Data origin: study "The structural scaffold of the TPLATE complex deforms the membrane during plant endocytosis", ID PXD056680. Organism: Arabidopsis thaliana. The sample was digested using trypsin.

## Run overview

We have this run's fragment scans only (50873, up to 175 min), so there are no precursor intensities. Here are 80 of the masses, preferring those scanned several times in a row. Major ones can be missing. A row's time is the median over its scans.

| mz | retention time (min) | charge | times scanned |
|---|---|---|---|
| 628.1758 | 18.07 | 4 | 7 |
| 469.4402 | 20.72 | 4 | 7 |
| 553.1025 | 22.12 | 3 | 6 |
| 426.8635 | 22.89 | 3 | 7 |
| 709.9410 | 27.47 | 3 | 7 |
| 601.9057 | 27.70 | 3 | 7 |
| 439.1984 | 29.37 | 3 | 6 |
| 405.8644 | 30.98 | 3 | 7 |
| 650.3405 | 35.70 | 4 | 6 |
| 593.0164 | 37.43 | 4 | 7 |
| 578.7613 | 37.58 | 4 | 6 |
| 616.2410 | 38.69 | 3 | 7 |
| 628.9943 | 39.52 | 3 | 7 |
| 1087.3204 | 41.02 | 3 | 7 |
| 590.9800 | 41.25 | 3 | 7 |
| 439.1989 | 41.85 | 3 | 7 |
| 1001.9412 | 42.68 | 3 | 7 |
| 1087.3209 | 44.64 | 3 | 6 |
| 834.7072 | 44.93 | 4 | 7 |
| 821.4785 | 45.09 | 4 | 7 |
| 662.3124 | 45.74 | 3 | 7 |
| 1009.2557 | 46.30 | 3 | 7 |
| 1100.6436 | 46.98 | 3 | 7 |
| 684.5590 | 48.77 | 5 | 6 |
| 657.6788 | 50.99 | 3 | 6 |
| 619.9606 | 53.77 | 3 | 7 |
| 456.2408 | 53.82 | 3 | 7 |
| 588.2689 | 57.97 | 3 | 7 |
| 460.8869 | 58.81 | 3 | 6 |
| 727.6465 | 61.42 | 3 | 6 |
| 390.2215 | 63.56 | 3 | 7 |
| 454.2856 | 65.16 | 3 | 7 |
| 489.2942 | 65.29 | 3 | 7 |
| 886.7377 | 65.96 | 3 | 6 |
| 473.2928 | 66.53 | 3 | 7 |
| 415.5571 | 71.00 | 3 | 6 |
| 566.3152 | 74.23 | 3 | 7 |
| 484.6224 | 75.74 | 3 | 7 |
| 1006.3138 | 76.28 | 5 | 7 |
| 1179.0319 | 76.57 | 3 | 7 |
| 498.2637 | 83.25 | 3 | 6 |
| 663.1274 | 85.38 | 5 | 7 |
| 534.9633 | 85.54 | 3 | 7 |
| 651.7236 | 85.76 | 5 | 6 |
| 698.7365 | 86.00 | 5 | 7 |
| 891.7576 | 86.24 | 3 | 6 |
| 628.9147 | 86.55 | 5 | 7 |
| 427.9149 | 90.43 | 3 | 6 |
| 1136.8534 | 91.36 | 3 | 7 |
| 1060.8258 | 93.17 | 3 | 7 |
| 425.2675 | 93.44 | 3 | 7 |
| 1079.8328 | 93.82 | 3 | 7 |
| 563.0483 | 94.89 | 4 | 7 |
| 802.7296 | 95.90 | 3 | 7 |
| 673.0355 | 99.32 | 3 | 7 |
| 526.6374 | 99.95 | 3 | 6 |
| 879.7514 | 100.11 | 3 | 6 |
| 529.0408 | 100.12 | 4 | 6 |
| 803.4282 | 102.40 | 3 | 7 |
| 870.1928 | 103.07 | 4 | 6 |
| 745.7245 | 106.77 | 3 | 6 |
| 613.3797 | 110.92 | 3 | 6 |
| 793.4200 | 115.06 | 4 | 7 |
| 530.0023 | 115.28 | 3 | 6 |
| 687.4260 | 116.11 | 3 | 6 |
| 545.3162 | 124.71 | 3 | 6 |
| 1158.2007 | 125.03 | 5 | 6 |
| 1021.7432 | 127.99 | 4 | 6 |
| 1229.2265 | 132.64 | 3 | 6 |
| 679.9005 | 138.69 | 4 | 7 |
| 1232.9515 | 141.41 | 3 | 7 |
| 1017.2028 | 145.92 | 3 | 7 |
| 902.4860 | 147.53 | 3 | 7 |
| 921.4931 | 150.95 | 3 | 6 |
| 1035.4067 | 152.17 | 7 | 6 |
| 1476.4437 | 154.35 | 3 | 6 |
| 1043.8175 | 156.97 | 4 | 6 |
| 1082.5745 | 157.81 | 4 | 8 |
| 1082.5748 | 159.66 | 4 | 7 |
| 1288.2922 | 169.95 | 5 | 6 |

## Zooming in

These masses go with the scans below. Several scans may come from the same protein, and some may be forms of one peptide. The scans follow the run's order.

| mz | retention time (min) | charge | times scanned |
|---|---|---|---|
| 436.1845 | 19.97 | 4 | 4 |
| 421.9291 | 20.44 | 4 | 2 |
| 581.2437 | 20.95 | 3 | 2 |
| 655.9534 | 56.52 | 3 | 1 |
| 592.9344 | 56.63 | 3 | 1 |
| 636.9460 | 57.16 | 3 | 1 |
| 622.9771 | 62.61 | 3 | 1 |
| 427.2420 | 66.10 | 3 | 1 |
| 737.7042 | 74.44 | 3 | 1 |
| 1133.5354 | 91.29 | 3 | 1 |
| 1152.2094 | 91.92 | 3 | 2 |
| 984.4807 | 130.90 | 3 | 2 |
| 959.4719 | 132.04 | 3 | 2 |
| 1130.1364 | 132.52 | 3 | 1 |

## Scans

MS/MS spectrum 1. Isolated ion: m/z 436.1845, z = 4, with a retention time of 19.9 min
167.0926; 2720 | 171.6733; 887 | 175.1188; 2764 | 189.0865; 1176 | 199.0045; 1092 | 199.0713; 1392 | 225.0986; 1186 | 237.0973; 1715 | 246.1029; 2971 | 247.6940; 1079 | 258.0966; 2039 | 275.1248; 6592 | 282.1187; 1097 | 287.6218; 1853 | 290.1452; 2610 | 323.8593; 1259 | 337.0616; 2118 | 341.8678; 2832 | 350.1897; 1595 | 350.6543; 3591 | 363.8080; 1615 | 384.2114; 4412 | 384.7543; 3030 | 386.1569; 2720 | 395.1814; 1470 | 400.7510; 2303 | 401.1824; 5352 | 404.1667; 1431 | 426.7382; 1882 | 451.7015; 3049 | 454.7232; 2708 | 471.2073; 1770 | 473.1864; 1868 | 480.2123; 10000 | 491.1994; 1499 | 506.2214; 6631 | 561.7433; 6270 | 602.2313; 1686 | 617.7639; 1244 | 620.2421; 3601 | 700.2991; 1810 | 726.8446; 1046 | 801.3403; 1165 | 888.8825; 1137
What each peak is: 480.2123 y8++; 506.2214 y4; 275.1248 b2; 561.7433 y9++; 401.1824 y6++; 620.2421 b5; 350.6543 y5++; 451.7015 y7++; 246.1029 b4++; 175.1188 y1; 386.1569 b3-H2O; 290.1452 y2; 473.1864 b4-H2O; 700.2991 y5; 471.2073 y8-H2O++; 237.0973 b4-H2O++; 602.2313 b5-H2O; 491.1994 b4; 404.1667 b3; 801.3403 y6; 282.1187 internal-H(cam)S
Sequence: HHESEYGTTH(cam)SEDR
Probability correct: 0.75

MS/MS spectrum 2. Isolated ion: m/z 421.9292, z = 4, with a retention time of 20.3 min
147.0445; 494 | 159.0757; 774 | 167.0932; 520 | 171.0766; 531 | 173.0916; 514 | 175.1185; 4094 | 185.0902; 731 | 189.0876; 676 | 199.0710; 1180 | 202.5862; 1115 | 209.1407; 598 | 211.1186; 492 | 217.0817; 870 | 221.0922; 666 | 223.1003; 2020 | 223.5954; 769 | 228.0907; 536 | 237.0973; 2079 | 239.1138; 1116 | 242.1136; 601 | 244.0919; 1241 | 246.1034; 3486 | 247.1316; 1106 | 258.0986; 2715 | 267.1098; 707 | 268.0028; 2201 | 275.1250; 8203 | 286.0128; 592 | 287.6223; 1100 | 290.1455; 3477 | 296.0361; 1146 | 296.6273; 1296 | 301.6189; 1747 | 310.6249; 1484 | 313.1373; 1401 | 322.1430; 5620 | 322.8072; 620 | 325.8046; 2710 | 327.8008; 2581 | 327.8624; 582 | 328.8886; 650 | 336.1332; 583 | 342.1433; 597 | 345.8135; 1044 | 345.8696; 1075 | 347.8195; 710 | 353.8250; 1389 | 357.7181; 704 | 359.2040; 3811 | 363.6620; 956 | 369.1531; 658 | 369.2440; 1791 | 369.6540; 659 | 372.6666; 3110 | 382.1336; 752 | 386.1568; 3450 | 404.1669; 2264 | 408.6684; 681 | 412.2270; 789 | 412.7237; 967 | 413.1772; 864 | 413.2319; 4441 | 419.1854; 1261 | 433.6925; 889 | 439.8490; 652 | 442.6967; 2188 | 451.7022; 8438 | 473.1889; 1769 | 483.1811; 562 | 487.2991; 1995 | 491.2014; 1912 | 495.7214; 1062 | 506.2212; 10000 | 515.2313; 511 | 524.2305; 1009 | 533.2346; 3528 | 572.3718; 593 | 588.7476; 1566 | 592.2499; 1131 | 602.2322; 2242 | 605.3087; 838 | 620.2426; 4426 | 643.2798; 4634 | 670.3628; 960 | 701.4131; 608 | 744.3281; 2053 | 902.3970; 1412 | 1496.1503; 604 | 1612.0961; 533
What each peak is: 506.2212 y4; 451.7022 y8++; 275.1250 b2; 322.1430 y5++; 643.2798 y5; 620.2426 b5; 175.1185 y1; 533.2346 y9++; 246.1034 b4++; 290.1455 y2; 386.1568 b3-H2O; 372.6666 y6++; 404.1669 b3; 602.2322 b5-H2O; 442.6967 y8-H2O++; 237.0973 b4-H2O++; 744.3281 y6; 491.2014 b4; 473.1889 b4-H2O; 301.6189 b5-H2O++; 588.7476 y10-H2O++; 310.6249 b5++; 902.3970 y8; 313.1373 y5-H2O++; 419.1854 y3; 199.0710 internal-ES-H2O; 592.2499 a5; 239.1138 internal-TH; 202.5862 b3++; 247.1316 a2; 524.2305 y9-H2O++; 363.6620 y6-H2O++; 217.0817 internal-ES; 159.0757 internal-GT; 267.1098 internal-HE; 189.0876 internal-ES-CO; 221.0922 internal-YG; 483.1811 internal-HESE; 211.1186 internal-TH-CO
Sequence: HHESEYGTTHSEDR
Probability correct: 0.99

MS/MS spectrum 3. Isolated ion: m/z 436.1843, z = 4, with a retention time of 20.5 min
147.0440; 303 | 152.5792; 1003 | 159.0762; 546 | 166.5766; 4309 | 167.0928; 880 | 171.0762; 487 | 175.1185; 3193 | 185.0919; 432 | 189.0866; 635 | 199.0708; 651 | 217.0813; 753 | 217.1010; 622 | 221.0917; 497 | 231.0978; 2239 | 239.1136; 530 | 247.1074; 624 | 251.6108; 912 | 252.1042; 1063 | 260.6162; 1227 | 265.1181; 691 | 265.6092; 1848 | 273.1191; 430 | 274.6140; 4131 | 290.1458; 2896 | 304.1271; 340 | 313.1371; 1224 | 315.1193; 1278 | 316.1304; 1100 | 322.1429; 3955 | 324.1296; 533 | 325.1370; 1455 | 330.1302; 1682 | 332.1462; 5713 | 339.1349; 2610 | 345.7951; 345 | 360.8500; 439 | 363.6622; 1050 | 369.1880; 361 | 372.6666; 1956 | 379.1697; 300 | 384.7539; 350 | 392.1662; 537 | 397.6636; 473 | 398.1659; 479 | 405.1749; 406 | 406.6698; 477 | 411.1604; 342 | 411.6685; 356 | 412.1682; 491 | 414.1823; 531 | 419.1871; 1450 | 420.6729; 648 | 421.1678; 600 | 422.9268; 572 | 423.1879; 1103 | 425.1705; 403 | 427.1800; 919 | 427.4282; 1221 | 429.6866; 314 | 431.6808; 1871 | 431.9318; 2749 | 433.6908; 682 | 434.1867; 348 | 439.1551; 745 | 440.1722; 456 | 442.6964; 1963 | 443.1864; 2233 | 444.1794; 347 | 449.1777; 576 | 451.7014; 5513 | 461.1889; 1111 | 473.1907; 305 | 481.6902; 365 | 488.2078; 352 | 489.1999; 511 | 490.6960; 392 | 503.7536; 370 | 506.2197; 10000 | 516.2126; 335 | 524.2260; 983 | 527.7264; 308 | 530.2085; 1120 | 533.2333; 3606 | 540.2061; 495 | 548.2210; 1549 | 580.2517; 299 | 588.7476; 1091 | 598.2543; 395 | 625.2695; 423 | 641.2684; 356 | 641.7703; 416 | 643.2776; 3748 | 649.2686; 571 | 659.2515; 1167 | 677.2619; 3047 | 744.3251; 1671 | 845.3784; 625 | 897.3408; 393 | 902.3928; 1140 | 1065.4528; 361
What each peak is: 506.2197 y4; 332.1462 b2; 451.7014 y8++; 166.5766 b2++; 274.6140 b4++; 322.1429 y5++; 643.2776 y5; 533.2333 y9++; 175.1185 y1; 677.2619 b5; 290.1458 y2; 431.9318 parent-NH3++++; 339.1349 b5++; 231.0978 b3++; 442.6964 y8-H2O++; 372.6666 y6++; 431.6808 parent-H2O++++; 265.6092 b4-H2O++; 330.1302 b5-H2O++; 744.3251 y6; 548.2210 b4; 419.1871 y3; 313.1371 y5-H2O++; 659.2515 b5-H2O; 902.3928 y8; 530.2085 b4-H2O; 461.1889 b3; 423.1879 y7++; 588.7476 y10-H2O++; 363.6622 y6-H2O++; 524.2260 y9-H2O++; 217.0813 internal-ES; 199.0708 internal-ES-H2O; 189.0866 internal-ES-CO; 845.3784 y7; 449.1777 b7++; 649.2686 a5; 159.0762 internal-GT; 324.1296 internal-H(cam)E; 414.1823 y7-H2O++; 239.1136 internal-TH; 221.0917 internal-YG; 540.2061 internal-H(cam)ESE; 440.1722 b7-H2O++; 273.1191 y2-NH3; 625.2695 y5-H2O; 641.7703 y11++ isotope; 897.3408 b7; 490.6960 b8-H2O++; 1065.4528 y9; 641.2684 y11++; 488.2078 y4-H2O; 411.1604 internal-H(cam)ES
Sequence: HH(cam)ESEYGTTHSEDR
Probability correct: 0.30
Not ruled out: H(cam)HESEYGTTHSEDR 0.30; (cam)-HHESEYGTTHSEDR 0.15
The fragments leave the site open.

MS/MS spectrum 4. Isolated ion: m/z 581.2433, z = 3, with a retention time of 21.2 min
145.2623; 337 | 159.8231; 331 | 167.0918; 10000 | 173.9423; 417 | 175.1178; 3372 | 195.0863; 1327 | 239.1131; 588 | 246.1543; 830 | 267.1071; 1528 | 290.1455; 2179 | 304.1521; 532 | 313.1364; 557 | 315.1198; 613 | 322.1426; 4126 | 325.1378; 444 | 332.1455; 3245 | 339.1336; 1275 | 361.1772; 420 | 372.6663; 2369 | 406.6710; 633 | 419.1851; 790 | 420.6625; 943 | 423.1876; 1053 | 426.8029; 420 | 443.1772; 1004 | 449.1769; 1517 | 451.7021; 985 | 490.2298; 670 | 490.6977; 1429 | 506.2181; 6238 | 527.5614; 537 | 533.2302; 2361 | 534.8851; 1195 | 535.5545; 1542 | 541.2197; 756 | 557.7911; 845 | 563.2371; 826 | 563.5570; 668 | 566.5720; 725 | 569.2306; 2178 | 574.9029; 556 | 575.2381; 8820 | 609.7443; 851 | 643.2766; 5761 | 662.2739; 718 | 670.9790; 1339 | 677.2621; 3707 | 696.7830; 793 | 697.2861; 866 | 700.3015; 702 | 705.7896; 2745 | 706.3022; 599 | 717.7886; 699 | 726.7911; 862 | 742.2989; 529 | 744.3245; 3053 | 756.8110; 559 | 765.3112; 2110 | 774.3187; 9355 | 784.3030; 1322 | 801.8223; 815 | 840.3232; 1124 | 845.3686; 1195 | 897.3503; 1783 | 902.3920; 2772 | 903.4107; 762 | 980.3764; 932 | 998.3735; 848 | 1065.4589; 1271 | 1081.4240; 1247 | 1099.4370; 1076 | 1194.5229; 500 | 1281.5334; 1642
Against scan 2, this peptide measures about 57.02 Da heavier. Recurring here: scan 2's y4, y5, y5++, y6, y6++, y8, y8++ and y9++. Moved by the same mass, divided by the ion's charge: that scan's b2 to 332.1455, b5 to 677.2621, b5++ to 339.1336.
What each peak is: 167.0918 a1; 774.3187 y13++; 575.2381 parent-H2O+++; 506.2181 y4; 643.2766 y5; 322.1426 y5++; 677.2621 b5; 175.1178 y1; 332.1455 b2; 744.3245 y6; 902.3920 y8; 705.7896 y12++; 372.6663 y6++; 533.2302 y9++; 290.1455 y2; 765.3112 y13-H2O++; 897.3503 b7; 1281.5334 y11; 267.1071 internal-HE; 449.1769 b7++; 490.6977 b8-H2O++; 784.3030 b13++; 339.1336 b5++; 1065.4589 y9; 1081.4240 b9-H2O; 845.3686 y7; 840.3232 b6; 1099.4370 b9; 423.1876 y7++; 443.1772 b3-H2O; 451.7021 y8++; 420.6625 b6++; 980.3764 b8-H2O; 697.2861 y12-NH3++; 726.7911 b12++; 609.7443 b10-H2O++; 696.7830 y12-H2O++; 419.1851 y3; 541.2197 b9-H2O++; 662.2739 b11++; 717.7886 b12-H2O++; 239.1131 internal-TH; 313.1364 y5-H2O++; 304.1521 a2
Sequence: H(cam)HESEYGTTHSEDR
Probability correct: 0.65
Not ruled out: (cam)-HHESEYGTTHSEDR 0.20
The fragments leave the site open.

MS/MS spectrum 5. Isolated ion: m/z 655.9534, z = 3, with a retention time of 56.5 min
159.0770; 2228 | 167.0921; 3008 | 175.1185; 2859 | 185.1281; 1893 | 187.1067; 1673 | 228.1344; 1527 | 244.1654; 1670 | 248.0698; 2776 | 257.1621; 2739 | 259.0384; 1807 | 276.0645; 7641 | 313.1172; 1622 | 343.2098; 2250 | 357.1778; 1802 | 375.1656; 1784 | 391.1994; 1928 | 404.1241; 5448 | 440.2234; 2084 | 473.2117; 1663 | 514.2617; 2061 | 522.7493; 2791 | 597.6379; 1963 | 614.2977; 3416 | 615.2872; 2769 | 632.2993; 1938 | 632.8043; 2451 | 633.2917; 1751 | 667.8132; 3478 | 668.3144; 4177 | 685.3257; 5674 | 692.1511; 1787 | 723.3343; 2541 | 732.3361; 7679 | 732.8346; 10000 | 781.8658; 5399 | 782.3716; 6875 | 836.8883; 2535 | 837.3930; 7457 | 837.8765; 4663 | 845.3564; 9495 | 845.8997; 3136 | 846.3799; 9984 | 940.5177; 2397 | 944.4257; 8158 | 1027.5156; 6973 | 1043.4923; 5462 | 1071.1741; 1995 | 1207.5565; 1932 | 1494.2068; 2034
What each peak is: 732.8346 y13++ isotope; 845.3564 y7; 944.4257 y8; 732.3361 y13++; 276.0645 b2; 837.3930 y15-NH3++; 782.3716 y14++ isotope; 685.3257 y6; 1043.4923 y9; 404.1241 b3; 781.8658 y14++; 668.3144 y12++ isotope; 667.8132 y12++; 614.2977 y5; 845.8997 y15++; 248.0698 a2; 723.3343 y13-H2O++; 836.8883 y15-H2O++; 632.8043 y11++ isotope; 632.2993 y11++; 391.1994 internal-AGYV; 357.1778 internal-QVE; 228.1344 internal-QV
Sequence: DC(cam)QVEAGYVVC(cam)AGSEH(cam)K
Probability correct: 0.60
Not ruled out: DC(cam)QVEAGYVVC(cam)AGSE(cam)HK 0.10
The fragments leave the site open.

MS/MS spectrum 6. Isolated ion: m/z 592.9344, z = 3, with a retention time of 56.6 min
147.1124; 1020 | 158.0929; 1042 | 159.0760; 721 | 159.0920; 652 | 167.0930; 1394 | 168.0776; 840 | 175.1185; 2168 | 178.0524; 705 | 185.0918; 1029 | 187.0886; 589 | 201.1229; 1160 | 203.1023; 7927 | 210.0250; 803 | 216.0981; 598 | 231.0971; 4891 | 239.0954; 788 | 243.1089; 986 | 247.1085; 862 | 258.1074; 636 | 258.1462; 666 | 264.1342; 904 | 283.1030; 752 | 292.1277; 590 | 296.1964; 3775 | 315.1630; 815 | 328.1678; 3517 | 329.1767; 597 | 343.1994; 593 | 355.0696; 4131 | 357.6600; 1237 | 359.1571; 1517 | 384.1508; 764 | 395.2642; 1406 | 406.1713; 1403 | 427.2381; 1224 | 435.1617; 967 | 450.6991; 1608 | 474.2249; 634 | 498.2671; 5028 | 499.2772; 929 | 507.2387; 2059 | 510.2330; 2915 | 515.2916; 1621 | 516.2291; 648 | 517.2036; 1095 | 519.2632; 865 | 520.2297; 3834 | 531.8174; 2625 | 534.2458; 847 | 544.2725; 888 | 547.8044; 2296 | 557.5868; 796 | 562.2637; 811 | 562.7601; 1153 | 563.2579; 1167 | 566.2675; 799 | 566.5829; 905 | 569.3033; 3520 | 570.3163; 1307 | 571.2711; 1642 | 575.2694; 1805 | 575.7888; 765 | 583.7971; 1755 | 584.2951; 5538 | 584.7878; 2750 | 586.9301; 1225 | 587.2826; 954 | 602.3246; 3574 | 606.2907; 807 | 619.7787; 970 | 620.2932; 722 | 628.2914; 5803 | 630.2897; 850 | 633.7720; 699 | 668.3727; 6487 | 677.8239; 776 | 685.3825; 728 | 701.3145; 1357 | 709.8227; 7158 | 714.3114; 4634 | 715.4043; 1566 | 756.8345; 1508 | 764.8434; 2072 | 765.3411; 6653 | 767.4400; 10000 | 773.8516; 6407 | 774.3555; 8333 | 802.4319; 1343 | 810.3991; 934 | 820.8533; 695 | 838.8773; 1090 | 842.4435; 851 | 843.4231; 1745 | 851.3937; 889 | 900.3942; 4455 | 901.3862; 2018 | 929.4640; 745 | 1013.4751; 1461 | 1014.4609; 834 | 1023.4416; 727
What each peak is: 774.3555 y11++ isotope; 203.1023 a2; 709.8227 y10++; 765.3411 y11-NH3++; 773.8516 y11++; 628.2914 y9++; 231.0971 b2; 714.3114 y5; 900.3942 y6; 520.2297 y4; 175.1185 y1; 507.2387 y7++; 571.2711 y8++; 450.6991 y6++; 359.1571 b3; 1013.4751 y7; 406.1713 internal-QYN; 701.3145 y10-NH3++; 357.6600 y5++; 586.9301 parent-H2O+++; 563.2579 y8-NH3++ isotope; 562.7601 y8-NH3++; 158.0929 y1-NH3; 619.7787 y9-NH3++; 159.0920 imm W
Sequence: TEQYNQLWH(cam)GC(cam)QR
Probability correct: 0.75

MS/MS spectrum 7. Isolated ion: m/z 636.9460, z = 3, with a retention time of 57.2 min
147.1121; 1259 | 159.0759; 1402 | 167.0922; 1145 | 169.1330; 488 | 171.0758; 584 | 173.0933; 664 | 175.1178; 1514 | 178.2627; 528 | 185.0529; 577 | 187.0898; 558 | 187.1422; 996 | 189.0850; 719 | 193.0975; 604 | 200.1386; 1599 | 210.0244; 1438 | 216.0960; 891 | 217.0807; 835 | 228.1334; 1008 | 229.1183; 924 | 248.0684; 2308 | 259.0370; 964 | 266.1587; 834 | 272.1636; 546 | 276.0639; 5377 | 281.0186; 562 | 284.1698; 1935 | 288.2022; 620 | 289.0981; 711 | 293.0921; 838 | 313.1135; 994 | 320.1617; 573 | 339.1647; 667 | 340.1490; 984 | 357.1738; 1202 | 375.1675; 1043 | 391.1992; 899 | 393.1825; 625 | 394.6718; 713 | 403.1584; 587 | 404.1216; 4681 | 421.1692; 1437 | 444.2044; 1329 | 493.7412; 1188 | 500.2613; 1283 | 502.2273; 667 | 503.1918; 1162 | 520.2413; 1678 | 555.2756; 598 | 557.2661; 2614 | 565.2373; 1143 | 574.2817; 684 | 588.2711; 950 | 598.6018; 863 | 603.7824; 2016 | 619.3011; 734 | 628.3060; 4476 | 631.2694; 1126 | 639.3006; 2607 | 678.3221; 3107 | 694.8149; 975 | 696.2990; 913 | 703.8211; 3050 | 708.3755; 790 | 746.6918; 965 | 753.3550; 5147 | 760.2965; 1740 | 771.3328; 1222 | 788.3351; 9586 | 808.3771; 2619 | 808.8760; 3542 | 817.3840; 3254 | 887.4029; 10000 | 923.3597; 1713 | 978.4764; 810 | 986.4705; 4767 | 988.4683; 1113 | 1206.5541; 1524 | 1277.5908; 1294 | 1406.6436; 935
What each peak is: 887.4029 y8; 788.3351 y7; 276.0639 b2; 753.3550 y14++; 986.4705 y9; 404.1216 b3; 628.3060 y6; 808.8760 y15-NH3++; 817.3840 y15++; 703.8211 y13++; 808.3771 y15-H2O++; 557.2661 y5; 639.3006 y12++; 248.0684 a2; 603.7824 y11++; 284.1698 y2; 760.2965 b7; 923.3597 b8; 200.1386 internal-QV-CO; 1206.5541 y11; 421.1692 internal-EAGY; 444.2044 y8++; 1277.5908 y12; 147.1121 y1; 357.1738 internal-QVE; 493.7412 y9++; 503.1918 b4; 631.2694 parent-NH3+++; 228.1334 internal-QV; 694.8149 y13-H2O++; 1406.6436 y13; 229.1183 internal-VE; 391.1992 internal-AGYV; 216.0960 internal-AGS; 598.6018 y16+++; 217.0807 internal-SE; 266.1587 y2-H2O; 189.0850 internal-SE-CO; 394.6718 y7++; 289.0981 internal-C(cam)Q; 339.1647 internal-QVE-H2O; 320.1617 internal-GYV
Sequence: DC(cam)QVEAGYVVC(cam)AGSEHK
Probability correct: 0.99

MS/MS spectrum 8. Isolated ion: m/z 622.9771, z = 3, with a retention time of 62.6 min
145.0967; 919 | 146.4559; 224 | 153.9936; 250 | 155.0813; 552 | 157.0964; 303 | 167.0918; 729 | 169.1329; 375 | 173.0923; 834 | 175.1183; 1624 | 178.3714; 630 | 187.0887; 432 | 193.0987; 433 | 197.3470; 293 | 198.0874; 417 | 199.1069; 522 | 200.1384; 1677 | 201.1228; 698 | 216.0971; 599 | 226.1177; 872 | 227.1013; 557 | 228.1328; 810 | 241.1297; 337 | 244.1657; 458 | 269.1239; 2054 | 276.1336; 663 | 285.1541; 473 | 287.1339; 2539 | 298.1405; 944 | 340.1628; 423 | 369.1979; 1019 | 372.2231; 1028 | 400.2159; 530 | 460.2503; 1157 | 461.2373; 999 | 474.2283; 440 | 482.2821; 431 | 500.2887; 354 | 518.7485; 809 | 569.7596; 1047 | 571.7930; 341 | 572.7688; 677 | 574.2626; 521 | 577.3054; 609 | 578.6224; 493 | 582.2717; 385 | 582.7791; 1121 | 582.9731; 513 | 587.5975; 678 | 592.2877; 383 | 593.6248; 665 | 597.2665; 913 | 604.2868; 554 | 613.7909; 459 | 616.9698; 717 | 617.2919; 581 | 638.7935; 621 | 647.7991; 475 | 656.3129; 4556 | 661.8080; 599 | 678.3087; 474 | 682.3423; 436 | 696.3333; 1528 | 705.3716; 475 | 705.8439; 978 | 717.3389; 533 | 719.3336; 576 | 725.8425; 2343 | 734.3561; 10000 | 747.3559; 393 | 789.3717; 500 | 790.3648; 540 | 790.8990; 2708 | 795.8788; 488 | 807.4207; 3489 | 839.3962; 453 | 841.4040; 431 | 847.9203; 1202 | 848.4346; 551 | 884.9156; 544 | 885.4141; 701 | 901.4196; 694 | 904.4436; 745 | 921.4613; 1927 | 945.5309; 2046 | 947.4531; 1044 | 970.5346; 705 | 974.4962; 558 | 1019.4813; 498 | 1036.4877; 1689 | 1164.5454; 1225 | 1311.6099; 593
What each peak is: 734.3561 y12++; 656.3129 y10++; 807.4207 y6; 790.8990 y13++; 287.1339 b3; 725.8425 y12-NH3++; 269.1239 b3-H2O; 921.4613 y7; 1036.4877 y8; 200.1384 internal-NI-CO; 175.1183 y1; 1164.5454 y9; 847.9203 y14++; 582.7791 y9++; 372.2231 a4; 369.1979 y2; 461.2373 y7++; 705.8439 y11++; 145.0967 a2; 173.0923 b2; 228.1328 internal-NI; 518.7485 y8++; 904.4436 y7-NH3; 616.9698 parent-H2O+++; 276.1336 internal-FQ; 216.0971 internal-TN; 1311.6099 y10; 155.0813 b2-H2O; 400.2159 b4; 574.2626 y9-NH3++; 647.7991 y10-NH3++; 285.1541 internal-NIG; 482.2821 y3; 198.0874 internal-TN-H2O; 157.0964 internal-GV
Sequence: ATNIGVFQDNPNNLH(cam)R
Probability correct: 0.90

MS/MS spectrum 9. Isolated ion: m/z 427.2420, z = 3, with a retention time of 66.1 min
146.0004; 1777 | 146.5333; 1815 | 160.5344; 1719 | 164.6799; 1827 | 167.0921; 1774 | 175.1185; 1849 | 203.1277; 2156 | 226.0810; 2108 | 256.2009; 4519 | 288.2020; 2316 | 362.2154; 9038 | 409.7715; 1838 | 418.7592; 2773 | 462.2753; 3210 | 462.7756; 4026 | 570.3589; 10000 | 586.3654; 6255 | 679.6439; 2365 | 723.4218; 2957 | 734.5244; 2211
What each peak is: 362.2154 y6++; 586.3654 y5; 462.2753 y8++; 723.4218 y6; 418.7592 y7++; 288.2020 y2; 226.0810 b2-H2O; 175.1185 y1
Sequence: ENISLHNALLR
Probability correct: 0.99

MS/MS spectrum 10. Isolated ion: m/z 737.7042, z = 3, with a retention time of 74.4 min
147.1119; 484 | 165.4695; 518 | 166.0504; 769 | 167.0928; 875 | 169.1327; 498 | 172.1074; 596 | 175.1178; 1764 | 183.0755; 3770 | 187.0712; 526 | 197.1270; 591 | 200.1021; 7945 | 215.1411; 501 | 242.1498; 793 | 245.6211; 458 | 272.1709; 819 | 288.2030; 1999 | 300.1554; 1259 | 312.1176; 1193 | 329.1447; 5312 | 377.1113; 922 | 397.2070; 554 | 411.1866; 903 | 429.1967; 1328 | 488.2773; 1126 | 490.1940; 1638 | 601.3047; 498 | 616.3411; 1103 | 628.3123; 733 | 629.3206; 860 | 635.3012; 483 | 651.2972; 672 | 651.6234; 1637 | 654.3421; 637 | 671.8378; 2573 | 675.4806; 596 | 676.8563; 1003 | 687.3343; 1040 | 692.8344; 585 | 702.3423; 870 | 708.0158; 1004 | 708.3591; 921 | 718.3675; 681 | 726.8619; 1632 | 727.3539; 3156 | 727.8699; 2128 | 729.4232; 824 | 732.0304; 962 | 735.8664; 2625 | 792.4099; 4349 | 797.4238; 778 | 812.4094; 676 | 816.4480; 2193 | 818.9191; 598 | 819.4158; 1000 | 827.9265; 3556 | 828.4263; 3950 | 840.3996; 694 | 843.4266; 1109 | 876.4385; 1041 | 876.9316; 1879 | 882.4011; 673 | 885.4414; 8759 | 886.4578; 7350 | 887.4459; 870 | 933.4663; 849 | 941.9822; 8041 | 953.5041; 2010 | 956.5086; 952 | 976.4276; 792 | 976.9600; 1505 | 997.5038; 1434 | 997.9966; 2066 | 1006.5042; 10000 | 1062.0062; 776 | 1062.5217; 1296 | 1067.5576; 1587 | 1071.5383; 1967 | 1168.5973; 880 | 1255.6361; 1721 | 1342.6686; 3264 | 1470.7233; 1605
What each peak is: 1006.5042 y18++; 885.4414 y16++; 941.9822 y17++; 200.1021 b2; 329.1447 b3; 792.4099 y14++; 828.4263 y15++ isotope; 183.0755 b2-NH3; 827.9265 y15++; 1342.6686 y12; 727.3539 y13-NH3++; 735.8664 y13++; 671.8378 y12++; 816.4480 y7; 997.9966 y18-NH3++; 953.5041 y8; 288.2030 y2; 876.9316 y16-NH3++; 175.1178 y1; 1255.6361 y11; 726.8619 y13-H2O++; 1470.7233 y13; 1067.5576 y9; 997.5038 y18-H2O++; 429.1967 internal-EIDA; 300.1554 internal-IDA; 312.1176 b3-NH3; 488.2773 y4; 616.3411 y5; 876.4385 y16-H2O++; 819.4158 y15-NH3++; 732.0304 parent-NH3+++; 1168.5973 y10; 933.4663 y17-NH3++; 729.4232 y6; 242.1498 internal-LQ; 818.9191 y15-H2O++; 172.1074 a2; 187.0712 internal-DA
Sequence: AQEIDALQSSTNHSLQAELR
Probability correct: 0.99

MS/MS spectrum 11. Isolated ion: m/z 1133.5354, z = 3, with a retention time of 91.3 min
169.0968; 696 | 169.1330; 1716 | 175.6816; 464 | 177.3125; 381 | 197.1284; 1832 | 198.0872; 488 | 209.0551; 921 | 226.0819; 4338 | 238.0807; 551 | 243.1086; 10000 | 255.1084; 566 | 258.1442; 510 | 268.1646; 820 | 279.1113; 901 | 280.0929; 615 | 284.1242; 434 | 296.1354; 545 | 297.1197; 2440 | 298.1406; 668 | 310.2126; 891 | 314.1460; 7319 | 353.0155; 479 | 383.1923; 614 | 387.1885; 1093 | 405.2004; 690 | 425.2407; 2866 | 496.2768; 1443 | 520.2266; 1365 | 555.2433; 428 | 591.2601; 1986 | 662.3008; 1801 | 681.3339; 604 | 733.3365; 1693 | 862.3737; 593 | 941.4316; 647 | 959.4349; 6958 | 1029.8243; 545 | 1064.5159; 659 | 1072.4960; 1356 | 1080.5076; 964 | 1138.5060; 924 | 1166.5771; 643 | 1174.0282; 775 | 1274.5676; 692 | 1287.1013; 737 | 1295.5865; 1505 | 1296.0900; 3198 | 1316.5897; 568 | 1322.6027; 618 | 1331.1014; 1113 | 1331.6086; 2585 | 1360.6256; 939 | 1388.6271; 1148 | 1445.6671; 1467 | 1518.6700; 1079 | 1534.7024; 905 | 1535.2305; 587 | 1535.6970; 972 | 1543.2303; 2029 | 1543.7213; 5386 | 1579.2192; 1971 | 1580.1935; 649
What each peak is: 243.1086 b2; 314.1460 b3; 959.4349 y9; 1543.7213 y30++ isotope; 226.0819 b2-NH3; 1296.0900 y25++ isotope; 425.2407 internal-PVLD; 1331.6086 y26++ isotope; 297.1197 b3-NH3; 1543.2303 y30++; 591.2601 y5; 197.1284 internal-PV; 662.3008 y6; 169.1330 internal-PV-CO; 733.3365 y7; 1295.5865 y25++; 496.2768 internal-PVLDA; 520.2266 y4; 1072.4960 y10; 1388.6271 y27++; 1331.1014 y26++; 387.1885 y3-H2O; 1518.6700 y15; 1360.6256 y13; 1534.7024 y30-NH3++; 310.2126 internal-PVL; 268.1646 internal-APV; 169.0968 internal-AP; 405.2004 y3; 298.1406 internal-PEA; 941.4316 y9-H2O; 1322.6027 y26-NH3++; 862.3737 y8; 296.1354 y5++; 258.1442 y2-H2O; 284.1242 internal-DAP; 555.2433 internal-PEAAAD
Sequence: NQAPVLDAPFANHLGN(deam)GYSASSNLPEAAADEEK
Probability correct: 0.55
Not ruled out: NQAPVLDAPFAN(deam)HLGNGYSASSNLPEAAADEEK 0.30
The fragments leave the site open.

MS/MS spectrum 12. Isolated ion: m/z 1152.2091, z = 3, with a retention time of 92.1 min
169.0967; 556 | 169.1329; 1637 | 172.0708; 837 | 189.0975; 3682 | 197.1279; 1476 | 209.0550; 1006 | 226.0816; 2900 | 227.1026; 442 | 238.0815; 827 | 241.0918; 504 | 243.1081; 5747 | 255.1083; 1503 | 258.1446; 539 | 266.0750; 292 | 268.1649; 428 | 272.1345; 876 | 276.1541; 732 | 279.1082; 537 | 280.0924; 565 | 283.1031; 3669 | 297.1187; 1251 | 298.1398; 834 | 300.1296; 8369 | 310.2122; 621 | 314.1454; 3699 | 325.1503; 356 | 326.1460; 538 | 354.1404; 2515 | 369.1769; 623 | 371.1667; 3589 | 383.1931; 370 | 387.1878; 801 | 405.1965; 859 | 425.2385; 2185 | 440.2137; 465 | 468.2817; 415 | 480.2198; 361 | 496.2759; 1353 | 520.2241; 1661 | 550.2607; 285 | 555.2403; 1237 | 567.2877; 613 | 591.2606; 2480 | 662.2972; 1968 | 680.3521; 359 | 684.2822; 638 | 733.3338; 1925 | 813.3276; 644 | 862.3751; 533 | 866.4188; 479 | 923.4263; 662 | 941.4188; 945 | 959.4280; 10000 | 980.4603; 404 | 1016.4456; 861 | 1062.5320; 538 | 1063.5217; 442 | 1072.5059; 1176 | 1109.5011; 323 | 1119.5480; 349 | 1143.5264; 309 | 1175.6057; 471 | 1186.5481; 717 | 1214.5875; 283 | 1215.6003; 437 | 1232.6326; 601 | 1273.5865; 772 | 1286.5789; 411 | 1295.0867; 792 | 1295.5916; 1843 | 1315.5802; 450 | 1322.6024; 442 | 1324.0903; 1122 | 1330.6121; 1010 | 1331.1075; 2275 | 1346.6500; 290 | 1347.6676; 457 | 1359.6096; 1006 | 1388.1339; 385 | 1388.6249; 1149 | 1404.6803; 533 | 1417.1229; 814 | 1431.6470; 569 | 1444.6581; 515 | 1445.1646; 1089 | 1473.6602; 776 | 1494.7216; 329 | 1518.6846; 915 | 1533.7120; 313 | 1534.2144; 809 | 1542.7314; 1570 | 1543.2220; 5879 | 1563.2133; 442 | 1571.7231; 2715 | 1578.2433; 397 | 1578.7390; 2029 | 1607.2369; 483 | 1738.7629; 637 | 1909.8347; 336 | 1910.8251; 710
What each peak is: 959.4280 y9; 300.1296 b2; 283.1031 b2-NH3; 371.1667 b3; 354.1404 b3-NH3; 591.2606 y5; 1331.1075 y26++ isotope; 425.2385 internal-PVLD; 662.2972 y6; 733.3338 y7; 1295.5916 y25++ isotope; 520.2241 y4; 169.1329 internal-PV-CO; 1542.7314 y30++; 197.1279 internal-PV; 496.2759 internal-PVLDA; 555.2403 internal-PEAAAD; 1072.5059 y10; 1388.6249 y27++ isotope; 1445.1646 y28++ isotope; 1330.6121 y26++; 941.4188 y9-H2O; 1518.6846 y15; 272.1345 a2; 405.1965 y3; 172.0708 b1; 298.1398 internal-PEA; 1534.2144 y30-NH3++; 387.1878 y3-H2O; 1295.0867 y25++; 1273.5865 y12; 276.1541 y2; 1186.5481 y11; 1910.8251 y19 isotope; 1738.7629 y17; 369.1769 internal-PEAA; 310.2122 internal-PVL; 567.2877 b5; 1431.6470 y14; 169.0967 internal-AP; 258.1446 y2-H2O; 862.3751 y8; 1444.6581 y28++; 440.2137 internal-PEAAA; 227.1026 internal-PE; 268.1649 internal-APV; 1286.5789 y25-NH3++; 1578.2433 y31++; 1388.1339 y27++; 480.2198 y9++; 680.3521 internal-PFANHL; 1909.8347 y19; 1533.7120 y30-H2O++; 550.2607 b5-NH3
Sequence: (cam)-NQAPVLDAPFANHLGNGYSASSNLPEAAADEEK
Probability correct: 0.70

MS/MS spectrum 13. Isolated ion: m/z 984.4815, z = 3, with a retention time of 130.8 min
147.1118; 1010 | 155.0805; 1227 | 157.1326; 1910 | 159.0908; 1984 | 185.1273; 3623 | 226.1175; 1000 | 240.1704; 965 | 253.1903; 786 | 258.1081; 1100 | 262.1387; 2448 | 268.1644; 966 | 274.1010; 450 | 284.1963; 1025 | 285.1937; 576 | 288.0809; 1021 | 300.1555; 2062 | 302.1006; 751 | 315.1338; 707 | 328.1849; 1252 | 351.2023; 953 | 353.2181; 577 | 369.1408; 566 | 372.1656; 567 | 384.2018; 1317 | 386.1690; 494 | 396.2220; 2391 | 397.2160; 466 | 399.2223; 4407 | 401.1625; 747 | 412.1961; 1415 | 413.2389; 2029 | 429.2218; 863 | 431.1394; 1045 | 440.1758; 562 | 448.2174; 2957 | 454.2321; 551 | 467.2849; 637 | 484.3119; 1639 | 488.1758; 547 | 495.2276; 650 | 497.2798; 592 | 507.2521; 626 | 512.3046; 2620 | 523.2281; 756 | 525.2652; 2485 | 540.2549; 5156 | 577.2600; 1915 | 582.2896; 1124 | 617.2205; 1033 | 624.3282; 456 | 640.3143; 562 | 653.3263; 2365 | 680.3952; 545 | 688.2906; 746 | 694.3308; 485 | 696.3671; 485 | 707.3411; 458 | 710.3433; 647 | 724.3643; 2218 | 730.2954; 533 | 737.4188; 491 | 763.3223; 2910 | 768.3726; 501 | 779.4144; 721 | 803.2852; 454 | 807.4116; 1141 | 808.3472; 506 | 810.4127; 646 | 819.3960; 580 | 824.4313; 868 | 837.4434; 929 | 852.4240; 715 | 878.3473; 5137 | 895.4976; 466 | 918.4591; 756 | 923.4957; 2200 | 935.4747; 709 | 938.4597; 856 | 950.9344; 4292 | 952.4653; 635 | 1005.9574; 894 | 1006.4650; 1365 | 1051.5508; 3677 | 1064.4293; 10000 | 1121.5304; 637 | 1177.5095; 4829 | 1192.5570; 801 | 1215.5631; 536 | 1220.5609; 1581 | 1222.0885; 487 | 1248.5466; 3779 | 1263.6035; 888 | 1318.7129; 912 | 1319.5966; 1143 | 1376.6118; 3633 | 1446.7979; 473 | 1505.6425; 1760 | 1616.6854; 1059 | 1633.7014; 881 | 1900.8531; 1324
What each peak is: 1064.4293 y7; 540.2549 internal-PAGWQ; 878.3473 y6; 1177.5095 y8; 399.2223 b4; 950.9344 y16++; 1248.5466 y9; 1051.5508 b10; 1376.6118 y11; 185.1273 b2; 448.2174 y3; 763.3223 y5; 512.3046 b5; 525.2652 internal-PGIQE; 262.1387 y2; 396.2220 internal-QPGI; 923.4957 b9; 159.0908 imm W; 577.2600 y4; 157.1326 a2; 1505.6425 y12; 484.3119 a5; 1220.5609 y21++; 412.1961 internal-WQP; 1006.4650 y17-H2O++ isotope; 1900.8531 y16; 328.1849 internal-LVD; 155.0805 internal-PG; 1319.5966 y10; 582.2896 internal-PGIQEG; 258.1081 internal-QE; 1616.6854 y13-NH3; 431.1394 internal-DE(cam)E; 617.2205 internal-WDE(cam)E; 284.1963 b3; 147.1118 y1; 226.1175 internal-QP; 268.1644 internal-PGI; 1318.7129 b13; 1005.9574 y17-H2O++; 1633.7014 y13; 372.1656 internal-GWQ; 488.1758 internal-WDE(cam); 680.3952 b7; 808.3472 y13-H2O++; 737.4188 b8; 895.4976 a9
Sequence: ALVDLPAGWQPGIQEGAALWDE(cam)EWDK
Probability correct: 0.80
Not ruled out: ALVDLPAGWQPGIQEGAALWD(cam)EEWDK 0.05
The fragments leave the site open.

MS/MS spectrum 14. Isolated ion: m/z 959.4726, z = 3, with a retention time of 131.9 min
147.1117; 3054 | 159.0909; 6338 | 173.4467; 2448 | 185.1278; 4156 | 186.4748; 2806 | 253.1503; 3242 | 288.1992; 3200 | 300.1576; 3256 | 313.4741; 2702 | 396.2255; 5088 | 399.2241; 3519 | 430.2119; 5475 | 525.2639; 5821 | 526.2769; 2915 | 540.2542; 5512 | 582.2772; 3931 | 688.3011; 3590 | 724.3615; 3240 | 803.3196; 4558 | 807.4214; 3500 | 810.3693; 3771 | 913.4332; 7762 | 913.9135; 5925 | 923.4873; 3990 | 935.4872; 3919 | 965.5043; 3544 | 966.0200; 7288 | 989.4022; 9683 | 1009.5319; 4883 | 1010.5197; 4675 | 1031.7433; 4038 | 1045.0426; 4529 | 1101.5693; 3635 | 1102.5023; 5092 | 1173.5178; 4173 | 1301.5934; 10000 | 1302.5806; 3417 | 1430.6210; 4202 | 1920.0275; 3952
What each peak is: 1301.5934 y11; 989.4022 y7; 913.4332 y16++; 159.0909 imm W; 525.2639 internal-PGIQE; 540.2542 internal-PAGWQ; 430.2119 y3; 1102.5023 y8; 396.2255 internal-QPGI; 803.3196 y6; 1430.6210 y12; 1173.5178 y9; 185.1278 b2; 923.4873 b9; 688.3011 y5; 399.2241 b4; 147.1117 y1
Sequence: ALVDLPAGWQPGIQEGAALWDEEWD(-h2o)K
Probability correct: 0.85

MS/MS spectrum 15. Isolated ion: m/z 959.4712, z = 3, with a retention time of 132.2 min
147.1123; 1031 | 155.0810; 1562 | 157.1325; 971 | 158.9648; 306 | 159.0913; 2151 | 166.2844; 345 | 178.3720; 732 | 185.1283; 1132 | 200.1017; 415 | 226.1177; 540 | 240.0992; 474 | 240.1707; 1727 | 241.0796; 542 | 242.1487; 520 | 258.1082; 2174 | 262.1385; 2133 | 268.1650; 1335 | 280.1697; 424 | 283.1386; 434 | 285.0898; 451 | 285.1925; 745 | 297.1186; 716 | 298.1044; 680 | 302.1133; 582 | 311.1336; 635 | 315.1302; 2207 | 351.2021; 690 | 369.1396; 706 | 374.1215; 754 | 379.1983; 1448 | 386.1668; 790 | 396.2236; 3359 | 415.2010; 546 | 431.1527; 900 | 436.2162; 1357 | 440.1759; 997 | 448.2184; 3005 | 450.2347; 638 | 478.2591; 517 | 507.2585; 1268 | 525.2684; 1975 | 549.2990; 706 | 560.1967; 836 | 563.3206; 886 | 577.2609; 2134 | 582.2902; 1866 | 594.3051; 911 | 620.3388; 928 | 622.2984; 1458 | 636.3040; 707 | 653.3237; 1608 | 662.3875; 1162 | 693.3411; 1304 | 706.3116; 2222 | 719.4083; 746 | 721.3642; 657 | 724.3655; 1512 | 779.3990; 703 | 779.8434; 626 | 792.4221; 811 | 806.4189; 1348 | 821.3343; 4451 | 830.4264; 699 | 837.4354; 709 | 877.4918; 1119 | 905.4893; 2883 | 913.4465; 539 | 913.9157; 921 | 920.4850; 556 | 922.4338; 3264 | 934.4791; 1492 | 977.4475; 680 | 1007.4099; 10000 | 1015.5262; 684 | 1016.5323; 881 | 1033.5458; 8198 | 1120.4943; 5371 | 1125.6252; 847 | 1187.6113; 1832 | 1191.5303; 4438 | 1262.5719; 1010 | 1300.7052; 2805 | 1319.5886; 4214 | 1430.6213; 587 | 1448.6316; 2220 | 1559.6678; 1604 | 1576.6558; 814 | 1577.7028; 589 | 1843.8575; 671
What each peak is: 1007.4099 y7; 1033.5458 b10; 1120.4943 y8; 821.3343 y6; 1191.5303 y9; 1319.5886 y11; 396.2236 internal-QPGI; 922.4338 y16++; 448.2184 y3; 905.4893 b9; 1300.7052 b13; 1448.6316 y12; 315.1302 internal-QEG; 258.1082 internal-QE; 159.0913 imm W; 577.2609 y4; 262.1385 y2; 525.2684 internal-PGIQE; 582.2902 internal-PGIQEG; 1187.6113 b12; 1559.6678 y13-NH3; 155.0810 internal-PG; 379.1983 internal-D(-h2o)LPA; 268.1650 internal-PGI; 662.3875 b7; 185.1283 b2; 877.4918 a9; 147.1123 y1; 1262.5719 y10; 157.1325 a2; 913.9157 y16-NH3++; 431.1527 internal-WDE; 560.1967 internal-WDEE; 386.1668 internal-QEGA; 374.1215 internal-DEE; 719.4083 b8; 297.1186 internal-QEG-H2O; 1015.5262 b10-H2O; 977.4475 y17-H2O++; 1843.8575 y16; 779.8434 y13-H2O++; 1430.6213 y12-H2O; 302.1133 internal-WD; 226.1177 internal-QP; 242.1487 internal-IQ; 240.0992 internal-QE-H2O; 283.1386 internal-QPG; 200.1017 internal-GAA
Sequence: ALVD(-h2o)LPAGWQPGIQEGAALWDEEWDK
Probability correct: 0.80

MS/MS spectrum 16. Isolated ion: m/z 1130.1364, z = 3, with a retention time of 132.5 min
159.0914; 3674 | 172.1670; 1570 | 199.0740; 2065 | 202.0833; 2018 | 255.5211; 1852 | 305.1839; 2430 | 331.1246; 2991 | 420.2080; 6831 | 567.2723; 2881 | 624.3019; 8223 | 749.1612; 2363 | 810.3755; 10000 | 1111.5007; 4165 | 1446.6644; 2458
What each peak is: 810.3755 y7; 624.3019 y6; 420.2080 y4; 1111.5007 y10; 159.0914 imm W; 331.1246 b3; 567.2723 y5; 305.1839 y3; 202.0833 b2
Sequence: NSEFFDDSNWASAFDTNDDVDSVWGFDASK
Probability correct: 0.90

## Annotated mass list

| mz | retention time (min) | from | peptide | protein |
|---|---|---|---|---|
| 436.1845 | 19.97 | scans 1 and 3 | HHESEYGTTH(cam)SEDR (uncertain) | ATEH1, if the peptide is right |
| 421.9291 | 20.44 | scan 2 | HHESEYGTTHSEDR | ATEH1 |
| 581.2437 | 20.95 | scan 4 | H(cam)HESEYGTTHSEDR (site uncertain) | ATEH1 |
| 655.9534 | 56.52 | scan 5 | DC(cam)QVEAGYVVC(cam)AGSEH(cam)K (uncertain) | Translation initiation factor eIF2B subunit gamma (Q1G3F7), if the peptide is right |
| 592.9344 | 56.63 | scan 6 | TEQYNQLWH(cam)GC(cam)QR (uncertain) | DUF7725 domain-containing protein (Q9FJC2), if the peptide is right |
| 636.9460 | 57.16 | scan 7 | DC(cam)QVEAGYVVC(cam)AGSEHK | Translation initiation factor eIF2B subunit gamma (Q1G3F7) |
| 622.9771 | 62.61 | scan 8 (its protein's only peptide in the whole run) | ATNIGVFQDNPNNLH(cam)R | KEG (rests on one peptide) |
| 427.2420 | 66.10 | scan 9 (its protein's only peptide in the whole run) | ENISLHNALLR | Transcriptional regulator of RNA polII, SAGA, subunit (A0MFR8) (rests on one peptide) |
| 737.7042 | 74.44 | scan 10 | AQEIDALQSSTNHSLQAELR | DUF7725 domain-containing protein (Q9FJC2) |
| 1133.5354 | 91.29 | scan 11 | NQAPVLDAPFANHLGN(deam)GYSASSNLPEAAADEEK (site uncertain) | ATEH1 |
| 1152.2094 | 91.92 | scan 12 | (cam)-NQAPVLDAPFANHLGNGYSASSNLPEAAADEEK (uncertain) | ATEH1, if the peptide is right |
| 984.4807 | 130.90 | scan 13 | ALVDLPAGWQPGIQEGAALWDE(cam)EWDK (site uncertain) | ATEH1 |
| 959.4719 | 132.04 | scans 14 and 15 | ALVDLPAGWQPGIQEGAALWDEEWD(-h2o)K | ATEH1 |
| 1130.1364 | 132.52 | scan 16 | NSEFFDDSNWASAFDTNDDVDSVWGFDASK | ATEH1 |

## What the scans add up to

- Scans 2, 4, 11, 13, 14 and 16: 4 peptides of Calcium-binding EF hand family protein (ATEH1, Q9LM78). These scans cover residues 508-540, 678-703, 759-772 and 796-825 of its 1019 residues. Scans 1, 3, 12 and 15 may belong here too.